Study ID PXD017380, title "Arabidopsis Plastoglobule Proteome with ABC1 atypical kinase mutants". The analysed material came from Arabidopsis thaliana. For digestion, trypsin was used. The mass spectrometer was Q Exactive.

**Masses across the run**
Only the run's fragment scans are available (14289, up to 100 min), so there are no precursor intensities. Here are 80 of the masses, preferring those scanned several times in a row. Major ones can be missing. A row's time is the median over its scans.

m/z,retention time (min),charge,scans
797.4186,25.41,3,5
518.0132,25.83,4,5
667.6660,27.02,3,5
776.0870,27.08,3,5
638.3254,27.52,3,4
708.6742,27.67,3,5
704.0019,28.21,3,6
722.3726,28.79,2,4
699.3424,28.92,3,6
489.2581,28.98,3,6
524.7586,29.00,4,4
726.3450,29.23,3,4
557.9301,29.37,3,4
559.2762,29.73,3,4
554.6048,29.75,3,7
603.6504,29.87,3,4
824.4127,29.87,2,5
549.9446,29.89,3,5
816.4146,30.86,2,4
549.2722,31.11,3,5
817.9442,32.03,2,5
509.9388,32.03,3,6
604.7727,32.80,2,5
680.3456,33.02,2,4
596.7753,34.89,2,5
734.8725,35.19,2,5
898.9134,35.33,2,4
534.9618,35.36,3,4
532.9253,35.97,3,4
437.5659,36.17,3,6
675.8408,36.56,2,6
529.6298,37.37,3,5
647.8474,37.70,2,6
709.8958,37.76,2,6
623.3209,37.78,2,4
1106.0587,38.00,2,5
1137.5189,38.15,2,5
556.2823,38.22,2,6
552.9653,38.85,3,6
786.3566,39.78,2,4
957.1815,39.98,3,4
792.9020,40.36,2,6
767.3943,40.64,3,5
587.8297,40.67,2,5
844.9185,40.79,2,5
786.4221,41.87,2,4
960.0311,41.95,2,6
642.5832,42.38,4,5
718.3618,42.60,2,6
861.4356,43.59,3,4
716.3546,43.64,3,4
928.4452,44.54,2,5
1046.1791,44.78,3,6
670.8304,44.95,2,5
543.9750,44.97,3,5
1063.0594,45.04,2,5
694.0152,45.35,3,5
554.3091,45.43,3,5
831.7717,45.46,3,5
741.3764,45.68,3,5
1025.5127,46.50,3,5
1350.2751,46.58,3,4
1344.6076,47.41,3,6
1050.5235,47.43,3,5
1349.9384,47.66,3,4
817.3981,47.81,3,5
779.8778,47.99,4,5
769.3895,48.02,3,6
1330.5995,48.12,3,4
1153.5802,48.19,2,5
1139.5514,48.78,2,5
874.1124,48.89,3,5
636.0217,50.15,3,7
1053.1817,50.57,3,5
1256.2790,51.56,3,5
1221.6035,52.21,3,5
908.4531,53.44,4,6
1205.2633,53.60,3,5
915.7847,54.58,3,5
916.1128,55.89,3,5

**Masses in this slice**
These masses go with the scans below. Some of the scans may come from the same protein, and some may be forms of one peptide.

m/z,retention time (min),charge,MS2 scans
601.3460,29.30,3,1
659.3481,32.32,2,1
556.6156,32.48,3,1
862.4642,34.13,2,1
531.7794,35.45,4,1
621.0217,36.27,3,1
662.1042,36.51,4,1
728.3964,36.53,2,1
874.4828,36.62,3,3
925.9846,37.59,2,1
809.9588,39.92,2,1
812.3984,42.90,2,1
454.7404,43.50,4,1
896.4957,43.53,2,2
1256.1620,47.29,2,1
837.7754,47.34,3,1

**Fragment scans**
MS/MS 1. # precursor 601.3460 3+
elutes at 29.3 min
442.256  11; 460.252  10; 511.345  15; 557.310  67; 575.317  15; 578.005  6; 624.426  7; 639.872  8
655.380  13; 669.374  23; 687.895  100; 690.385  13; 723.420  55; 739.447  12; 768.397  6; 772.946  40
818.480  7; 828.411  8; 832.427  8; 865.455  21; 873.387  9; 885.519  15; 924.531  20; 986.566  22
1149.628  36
Interpreted peaks: y4 (460.252) | y5 (557.310) | y10(2+) (575.317) | y12(2+) (687.895) | int(PKYTSI) (690.385) | y13(2+) (723.420) | y14(2+) (772.946) | y8 (885.519) | y9 (986.566) | y10 (1149.628)
Matches: {"ASVVAPKYTSIKPLGDR": "99%"}
From: 20 kDa chaperonin, chloroplastic (CPN20, O65282)

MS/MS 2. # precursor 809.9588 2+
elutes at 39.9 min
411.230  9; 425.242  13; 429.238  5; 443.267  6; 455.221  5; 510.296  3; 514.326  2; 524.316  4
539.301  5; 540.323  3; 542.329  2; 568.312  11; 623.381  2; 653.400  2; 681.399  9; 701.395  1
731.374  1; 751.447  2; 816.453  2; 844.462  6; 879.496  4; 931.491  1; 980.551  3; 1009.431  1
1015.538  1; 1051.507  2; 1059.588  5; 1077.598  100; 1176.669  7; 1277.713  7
Interpreted peaks: b4-18 (425.242) | int(DITV) (429.238) | y4 (510.296) | a5 (514.326) | b5-18 (524.316) | y10(2+) (539.301) | b5 (542.329) | int(PTGAQI) (568.312) | y5 (623.381) | y6 (751.447) | y8 (879.496) | y9 (980.551) | y10-18 (1059.588) | y10 (1077.598) | y11 (1176.669) | y12 (1277.713)
Matches: {"IDITVPTGAQIIYSK": "99%"}
From: 20 kDa chaperonin, chloroplastic (CPN20, O65282)

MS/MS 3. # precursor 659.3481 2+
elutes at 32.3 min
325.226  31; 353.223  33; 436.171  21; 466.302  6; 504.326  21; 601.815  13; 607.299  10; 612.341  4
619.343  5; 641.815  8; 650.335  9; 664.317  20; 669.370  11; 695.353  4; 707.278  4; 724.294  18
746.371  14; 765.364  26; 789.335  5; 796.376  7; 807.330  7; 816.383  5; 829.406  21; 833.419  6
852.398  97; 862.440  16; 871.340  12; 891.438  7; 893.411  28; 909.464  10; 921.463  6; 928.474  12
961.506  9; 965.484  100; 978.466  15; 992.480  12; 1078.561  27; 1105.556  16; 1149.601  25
Interpreted peaks: a4 (325.226) | b4 (353.223) | b5 (466.302) | y14-18(2+) (601.815) | y7 (607.299) | precursor-18(2+) (650.335) | y8 (664.317) | y9 (765.364) | y10 (852.398) | y11 (965.484) | y12 (1078.561) | y13 (1149.601)
Matches: {"PAAIISTGGGFGGGR": "90%"}
From: NADPH:quinone oxidoreductase (NQR, Q9LK88)

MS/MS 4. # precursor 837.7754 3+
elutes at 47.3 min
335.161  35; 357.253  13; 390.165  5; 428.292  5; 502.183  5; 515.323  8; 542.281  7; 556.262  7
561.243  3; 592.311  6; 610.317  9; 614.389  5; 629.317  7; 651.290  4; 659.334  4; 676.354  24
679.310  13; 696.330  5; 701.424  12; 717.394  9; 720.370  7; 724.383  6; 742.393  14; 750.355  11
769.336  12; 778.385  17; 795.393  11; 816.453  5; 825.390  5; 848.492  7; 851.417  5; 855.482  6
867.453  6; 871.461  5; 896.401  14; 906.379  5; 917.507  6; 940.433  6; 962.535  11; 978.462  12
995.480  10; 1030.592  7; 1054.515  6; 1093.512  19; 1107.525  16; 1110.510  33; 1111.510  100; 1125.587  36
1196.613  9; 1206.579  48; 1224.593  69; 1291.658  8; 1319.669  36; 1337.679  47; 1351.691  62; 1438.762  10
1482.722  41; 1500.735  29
Interpreted peaks: y3 (357.253) | int(PEY) (390.165) | y4 (428.292) | y5 (515.323) | b5 (542.281) | y6 (614.389) | b6 (629.317) | y12(2+) (676.354) | y7 (701.424) | b7-18 (724.383) | b7 (742.393) | y8 (848.492) | b8 (855.482) | y9 (962.535) | y10 (1125.587) | y12 (1351.691)
Matches: {"ILEADSILFASPEYNFSVSAPLK": "99%"}
From: NADPH:quinone oxidoreductase (NQR, Q9LK88)

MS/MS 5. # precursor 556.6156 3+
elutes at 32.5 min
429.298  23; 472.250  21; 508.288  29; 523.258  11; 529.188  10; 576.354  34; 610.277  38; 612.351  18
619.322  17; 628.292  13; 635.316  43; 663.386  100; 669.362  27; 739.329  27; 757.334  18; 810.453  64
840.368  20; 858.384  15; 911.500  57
Interpreted peaks: no assignments
Matches: unknown

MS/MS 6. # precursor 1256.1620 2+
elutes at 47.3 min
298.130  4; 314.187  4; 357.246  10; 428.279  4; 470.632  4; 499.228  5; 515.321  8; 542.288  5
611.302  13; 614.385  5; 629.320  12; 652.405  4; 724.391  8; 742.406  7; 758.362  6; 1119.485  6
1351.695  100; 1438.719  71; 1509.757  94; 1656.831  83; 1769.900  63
The same neutral mass as scan 4, in a different charge state and at about the same time. The peaks in common include scan 4's b5, b6, b7, y3, y5, y6 and y12.
Interpreted peaks: y3 (357.246) | y4 (428.279) | y5 (515.321) | b5 (542.288) | b6-18 (611.302) | y6 (614.385) | b6 (629.320) | b7-18 (724.391) | b7 (742.406) | y12 (1351.695) | y13 (1438.719) | y14 (1509.757) | y15 (1656.831) | y16 (1769.900)
Matches: {"ILEADSILFASPEYNFSVSAPLK": "99%"}
From: NADPH:quinone oxidoreductase (NQR, Q9LK88)

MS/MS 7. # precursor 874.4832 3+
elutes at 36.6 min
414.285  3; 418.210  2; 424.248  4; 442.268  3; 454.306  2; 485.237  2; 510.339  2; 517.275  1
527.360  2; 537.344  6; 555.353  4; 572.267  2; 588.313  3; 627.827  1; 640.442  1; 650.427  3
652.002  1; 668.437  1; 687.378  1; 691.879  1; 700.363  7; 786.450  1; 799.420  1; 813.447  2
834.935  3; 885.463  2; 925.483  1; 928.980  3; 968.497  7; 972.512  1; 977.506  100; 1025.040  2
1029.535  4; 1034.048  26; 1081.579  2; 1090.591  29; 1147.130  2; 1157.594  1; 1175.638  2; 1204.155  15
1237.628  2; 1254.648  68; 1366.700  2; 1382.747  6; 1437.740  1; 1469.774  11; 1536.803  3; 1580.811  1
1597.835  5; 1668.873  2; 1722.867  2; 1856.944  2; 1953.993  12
Interpreted peaks: y4 (418.210) | b5 (442.268) | int(PSTAQ) (485.237) | y5 (517.275) | a6 (527.360) | b6-18 (537.344) | b6 (555.353) | int(PSTAQS) (572.267) | y6 (588.313) | y13(2+) (627.827) | a7 (640.442) | b7-18 (650.427) | b7 (668.437) | y7 (687.378) | y14(2+) (691.879) | y8 (786.450) | y16(2+) (799.420) | y17(2+) (834.935) | y18(2+) (885.463) | y19(2+) (928.980) | y20-18(2+) (968.497) | y10 (972.512) | y20(2+) (977.506) | y21-18(2+) (1025.040) | y11 (1029.535) | y21(2+) (1034.048) | y22-18(2+) (1081.579) | y22(2+) (1090.591) | y23(2+) (1147.130) | y12 (1157.594) | y24(2+) (1175.638) | y25(2+) (1204.155) | y13-17 (1237.628) | y13 (1254.648) | y14 (1382.747) | y15 (1469.774) | y16-17 (1580.811) | y16 (1597.835) | y17 (1668.873) | y19 (1856.944) | y20 (1953.993)
Matches: {"TLGGILLPSTAQSKPQGGEVVAVGEGR": "99%"}
From: 20 kDa chaperonin, chloroplastic (CPN20, O65282)

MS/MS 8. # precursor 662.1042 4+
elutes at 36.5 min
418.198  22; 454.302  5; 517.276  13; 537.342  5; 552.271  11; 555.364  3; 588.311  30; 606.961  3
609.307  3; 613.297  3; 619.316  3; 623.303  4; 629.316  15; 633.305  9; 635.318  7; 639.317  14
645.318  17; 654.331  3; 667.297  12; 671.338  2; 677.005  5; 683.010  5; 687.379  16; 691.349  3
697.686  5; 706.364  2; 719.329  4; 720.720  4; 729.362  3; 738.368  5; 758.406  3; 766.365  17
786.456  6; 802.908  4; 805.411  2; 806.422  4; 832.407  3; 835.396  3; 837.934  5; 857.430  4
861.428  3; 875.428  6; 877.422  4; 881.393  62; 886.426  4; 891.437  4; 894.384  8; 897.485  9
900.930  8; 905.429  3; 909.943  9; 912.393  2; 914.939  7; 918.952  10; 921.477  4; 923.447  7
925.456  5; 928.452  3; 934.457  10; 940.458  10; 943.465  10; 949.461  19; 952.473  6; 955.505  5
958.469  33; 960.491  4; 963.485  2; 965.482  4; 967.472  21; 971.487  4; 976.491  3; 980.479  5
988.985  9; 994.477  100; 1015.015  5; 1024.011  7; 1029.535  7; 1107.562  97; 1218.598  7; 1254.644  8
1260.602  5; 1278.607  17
Interpreted peaks: y4 (418.198) | y5 (517.276) | b6-18 (537.342) | y6 (588.311) | y7 (687.379) | y21(3+) (697.686) | y15-18(2+) (738.368) | y8 (786.456) | b19-18(2+) (921.477) | b20-17(2+) (971.487) | y20-18(2+) (980.479) | b21(2+) (1029.535) | y13-18 (1260.602) | y13 (1278.607)
Matches: {"TLGGILLPSTAQSKPQGGEVVAVGEGR and an aluminium ion in place of three protons (+23.958 Da), position not fixed by the fragments": "40%"}
From: 20 kDa chaperonin, chloroplastic (CPN20, O65282), if the peptide is right

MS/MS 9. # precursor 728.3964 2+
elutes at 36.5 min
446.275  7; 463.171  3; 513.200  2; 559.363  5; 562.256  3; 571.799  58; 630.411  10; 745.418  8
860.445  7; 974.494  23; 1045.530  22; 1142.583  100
Interpreted peaks: y4 (446.275) | int(PANDD) (513.200) | y5 (559.363) | y11(2+) (571.799) | y7 (745.418) | y8 (860.445) | y9 (974.494) | y10 (1045.530) | y11 (1142.583)
Matches: {"ISIPANDDAIASIR": "99%"}
From: Small ribosomal subunit protein uS2c (rps2, P56797)

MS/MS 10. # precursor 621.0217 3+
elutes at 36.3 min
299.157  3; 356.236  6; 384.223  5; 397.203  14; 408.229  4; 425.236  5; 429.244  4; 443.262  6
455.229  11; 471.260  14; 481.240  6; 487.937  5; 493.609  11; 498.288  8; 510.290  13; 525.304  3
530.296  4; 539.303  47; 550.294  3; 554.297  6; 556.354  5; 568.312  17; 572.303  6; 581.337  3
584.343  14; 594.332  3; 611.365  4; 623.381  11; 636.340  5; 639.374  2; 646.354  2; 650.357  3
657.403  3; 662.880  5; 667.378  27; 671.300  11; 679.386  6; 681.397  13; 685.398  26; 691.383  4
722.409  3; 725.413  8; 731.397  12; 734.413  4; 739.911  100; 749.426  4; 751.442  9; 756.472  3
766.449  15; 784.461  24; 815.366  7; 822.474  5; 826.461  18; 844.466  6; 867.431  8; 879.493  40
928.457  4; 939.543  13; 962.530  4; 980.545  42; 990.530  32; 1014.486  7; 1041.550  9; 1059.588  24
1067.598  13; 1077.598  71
Relative to scan 2, this peptide measures about 242.14 Da heavier. Shared peaks include that scan's y4, y5, y6, y8, y9, y10 and y10(2+). Shifted by that mass: that scan's b5 to 784.461 (b7 here).
Interpreted peaks: b7-17(2+) (384.223) | y3 (397.203) | a4 (443.262) | int(PTGAQ) (455.229) | b4 (471.260) | y4 (510.290) | y10-18(2+) (530.296) | y10(2+) (539.303) | int(PTGAQI) (568.312) | b5 (584.343) | y5 (623.381) | b6-18 (667.378) | b6 (685.398) | y6-17 (734.413) | y6 (751.442) | b7-18 (766.449) | b7 (784.461) | y7 (822.474) | y8 (879.493) | y9-18 (962.530) | y9 (980.545) | y10-18 (1059.588) | y10 (1077.598)
Matches: {"NKIDITVPTGAQIIYSK": "99%"}
From: 20 kDa chaperonin, chloroplastic (CPN20, O65282)

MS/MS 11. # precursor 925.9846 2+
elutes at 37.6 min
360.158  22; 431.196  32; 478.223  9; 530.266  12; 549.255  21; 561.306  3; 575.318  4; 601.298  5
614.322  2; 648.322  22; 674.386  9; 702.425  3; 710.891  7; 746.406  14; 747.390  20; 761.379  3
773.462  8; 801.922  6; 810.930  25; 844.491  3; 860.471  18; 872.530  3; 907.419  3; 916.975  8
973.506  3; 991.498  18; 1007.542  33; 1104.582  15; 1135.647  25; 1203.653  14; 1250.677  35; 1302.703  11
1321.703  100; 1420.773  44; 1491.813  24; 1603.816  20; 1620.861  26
Interpreted peaks: b3 (360.158) | b4 (431.196) | y4 (478.223) | b5 (530.266) | y5 (549.255) | b6 (601.298) | y6 (648.322) | y13(2+) (710.891) | y14(2+) (746.406) | y7 (747.390) | y15-18(2+) (801.922) | y15(2+) (810.930) | y8 (860.471) | precursor-18(2+) (916.975) | b9 (991.498) | y9 (1007.542) | b10 (1104.582) | y10 (1135.647) | b11 (1203.653) | y11 (1250.677) | b12 (1302.703) | y12 (1321.703) | y13 (1420.773) | y14 (1491.813) | b15 (1603.816) | y15 (1620.861)
Matches: {"MVEAVADKFIVVADDTK": "99%"}
From: Probable ribose-5-phosphate isomerase 3, chloroplastic (RPI3, Q9S726)

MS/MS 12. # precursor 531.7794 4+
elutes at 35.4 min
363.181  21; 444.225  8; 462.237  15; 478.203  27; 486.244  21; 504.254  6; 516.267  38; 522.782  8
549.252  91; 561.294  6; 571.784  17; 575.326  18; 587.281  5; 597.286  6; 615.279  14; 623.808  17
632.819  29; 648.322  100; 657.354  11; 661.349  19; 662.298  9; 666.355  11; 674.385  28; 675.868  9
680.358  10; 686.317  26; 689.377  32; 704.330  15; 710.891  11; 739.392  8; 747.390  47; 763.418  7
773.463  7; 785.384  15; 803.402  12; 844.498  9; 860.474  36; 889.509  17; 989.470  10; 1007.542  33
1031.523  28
Compared with scan 11, this peptide measures about 273.13 Da heavier. Recurring here: scan 11's y5, y6, y7, y8, y9 and y13(2+). Moved by the same mass: that scan's b4 to 704.330 (b6 here), b5 to 803.402 (b7 here).
Interpreted peaks: int(ADKF) (462.237) | b4-18 (486.244) | b4 (504.254) | y5 (549.252) | b5-18 (615.279) | b11-18(2+) (623.808) | b11(2+) (632.819) | y6 (648.322) | y12(2+) (661.349) | b12-18(2+) (680.358) | b6-18 (686.317) | b6 (704.330) | y13(2+) (710.891) | y7 (747.390) | b7-18 (785.384) | b7 (803.402) | y8 (860.474) | b9 (989.470) | y9 (1007.542)
Matches: {"EKM(+15.99)VEAVADKFIVVADDTK": "99%"}
From: Probable ribose-5-phosphate isomerase 3, chloroplastic (RPI3, Q9S726)

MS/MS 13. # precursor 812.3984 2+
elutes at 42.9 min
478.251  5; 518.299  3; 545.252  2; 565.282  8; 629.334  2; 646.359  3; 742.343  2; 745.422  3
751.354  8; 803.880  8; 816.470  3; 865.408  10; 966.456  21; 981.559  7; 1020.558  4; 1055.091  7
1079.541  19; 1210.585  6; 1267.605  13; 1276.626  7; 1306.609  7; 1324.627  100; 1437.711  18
Interpreted peaks: y4 (478.251) | b5 (545.252) | y5 (565.282) | precursor-17(2+) (803.880) | y7 (865.408) | y8 (966.456) | y9 (1079.541) | y10 (1210.585) | y11 (1267.605) | y12-18 (1306.609) | y12 (1324.627) | y13 (1437.711)
Matches: {"WLGGMLTNWSTTEK": "99%"}
From: Small ribosomal subunit protein uS2c (rps2, P56797)
Likely co-fragmented peptide: TAQLQLAEIKHARLAM(+15.99)VAFLGFAVQAAATGK, charge 4, m/z 811.21; its peaks: y6 (518.299) | y7 (646.359) | y8 (745.422) | y11 (1020.558)

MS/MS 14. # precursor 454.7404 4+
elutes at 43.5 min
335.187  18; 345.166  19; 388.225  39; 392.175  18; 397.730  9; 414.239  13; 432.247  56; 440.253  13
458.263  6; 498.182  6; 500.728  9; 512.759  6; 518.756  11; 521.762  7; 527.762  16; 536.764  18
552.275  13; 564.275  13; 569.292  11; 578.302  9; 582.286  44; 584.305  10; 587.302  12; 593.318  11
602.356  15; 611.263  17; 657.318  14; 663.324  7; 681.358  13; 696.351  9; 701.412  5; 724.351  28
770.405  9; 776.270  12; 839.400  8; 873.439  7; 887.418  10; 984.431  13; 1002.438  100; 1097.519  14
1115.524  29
Interpreted peaks: y4-18 (414.239) | y4 (432.247) | b5-18 (440.253) | b5 (458.263) | y6 (602.356) | b6 (611.263) | a7 (696.351) | y7 (701.412) | b7 (724.351) | b8 (887.418) | b9-18 (984.431) | b9 (1002.438) | b10-18 (1097.519) | b10 (1115.524)
Matches: {"LLSSGELYDIVGIPTSK and an aluminium ion in place of three protons (+23.958 Da), position not fixed by the fragments": "90%"}
From: Probable ribose-5-phosphate isomerase 3, chloroplastic (RPI3, Q9S726)

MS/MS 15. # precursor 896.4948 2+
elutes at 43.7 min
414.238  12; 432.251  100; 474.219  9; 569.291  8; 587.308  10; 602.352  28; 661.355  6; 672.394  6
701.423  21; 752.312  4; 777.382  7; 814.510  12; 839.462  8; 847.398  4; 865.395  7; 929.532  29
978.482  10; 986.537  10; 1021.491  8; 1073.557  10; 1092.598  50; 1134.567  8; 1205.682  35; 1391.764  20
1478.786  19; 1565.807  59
Against scan 14, this peptide measures about 23.96 Da lighter. The peaks in common include that scan's y4, y6 and y7. Moved by the same mass: scan 14's b6 to 587.308, b9 to 978.482.
Interpreted peaks: y4-18 (414.238) | y4 (432.251) | b6-18 (569.291) | b6 (587.308) | y6 (602.352) | y7 (701.423) | y8 (814.510) | y9 (929.532) | b9 (978.482) | b10-18 (1073.557) | y10 (1092.598) | y11 (1205.682) | y13 (1391.764) | y14 (1478.786) | y15 (1565.807)
Matches: {"LLSSGELYDIVGIPTSK": "99%"}
From: Probable ribose-5-phosphate isomerase 3, chloroplastic (RPI3, Q9S726)

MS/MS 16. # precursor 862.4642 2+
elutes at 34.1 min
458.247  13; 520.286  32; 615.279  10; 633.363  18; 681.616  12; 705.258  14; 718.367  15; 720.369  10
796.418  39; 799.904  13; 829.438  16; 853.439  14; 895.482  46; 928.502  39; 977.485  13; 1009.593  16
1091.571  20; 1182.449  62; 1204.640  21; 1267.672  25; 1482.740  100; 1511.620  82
Interpreted peaks: y6 (633.363) | y7 (796.418) | b7 (829.438) | precursor-18(2+) (853.439) | y8 (895.482) | b8 (928.502) | b9 (1091.571) | b10 (1204.640) | y13 (1482.740)
Matches: {"KLTDEEIVYISQSAK": "90%"}
From: Gamma carbonic anhydrase 2, mitochondrial (GAMMACA2, Q9C6B3)

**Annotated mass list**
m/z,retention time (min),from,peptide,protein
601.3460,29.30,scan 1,ASVVAPKYTSIKPLGDR,CPN20
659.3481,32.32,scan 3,PAAIISTGGGFGGGR,NQR
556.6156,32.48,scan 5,unlabelled,-
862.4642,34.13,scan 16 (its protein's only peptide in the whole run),KLTDEEIVYISQSAK,GAMMACA2 (rests on one peptide)
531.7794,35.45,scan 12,EKM(+15.99)VEAVADKFIVVADDTK,RPI3
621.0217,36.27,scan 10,NKIDITVPTGAQIIYSK,CPN20
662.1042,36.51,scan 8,TLGGILLPSTAQSKPQGGEVVAVGEGR with an aluminium ion in place of three protons (+23.958 Da); the site is not settled (only a guess),"CPN20, if the peptide is right"
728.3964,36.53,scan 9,ISIPANDDAIASIR,rps2
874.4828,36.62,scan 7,TLGGILLPSTAQSKPQGGEVVAVGEGR,CPN20
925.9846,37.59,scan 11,MVEAVADKFIVVADDTK,RPI3
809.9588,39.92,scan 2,IDITVPTGAQIIYSK,CPN20
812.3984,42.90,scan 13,WLGGMLTNWSTTEK,rps2
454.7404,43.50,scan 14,LLSSGELYDIVGIPTSK with an aluminium ion in place of three protons (+23.958 Da) (unlocalised),RPI3
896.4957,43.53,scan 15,LLSSGELYDIVGIPTSK,RPI3
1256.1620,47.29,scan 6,ILEADSILFASPEYNFSVSAPLK,NQR
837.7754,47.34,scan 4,ILEADSILFASPEYNFSVSAPLK,NQR

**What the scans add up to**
- Scans 1, 2, 7 and 10: 4 peptides of 20 kDa chaperonin, chloroplastic (CPN20, O65282). These scans cover residues 52-68, 80-106 and 111-127 of its 253 residues. Scan 8 may belong here too.
- Scans 3, 4 and 6: 2 peptides of NADPH:quinone oxidoreductase (NQR, Q9LK88). These scans cover residues 78-100 and 117-131 of its 196 residues.
- Scans 9 and 13: 2 peptides of Small ribosomal subunit protein uS2c (rps2, P56797). These scans cover residues 100-113 and 202-215 of its 236 residues.
- Scans 11, 12, 14 and 15: 3 peptides of Probable ribose-5-phosphate isomerase 3, chloroplastic (RPI3, Q9S726). These scans cover residues 84-100 and 149-167 of its 276 residues.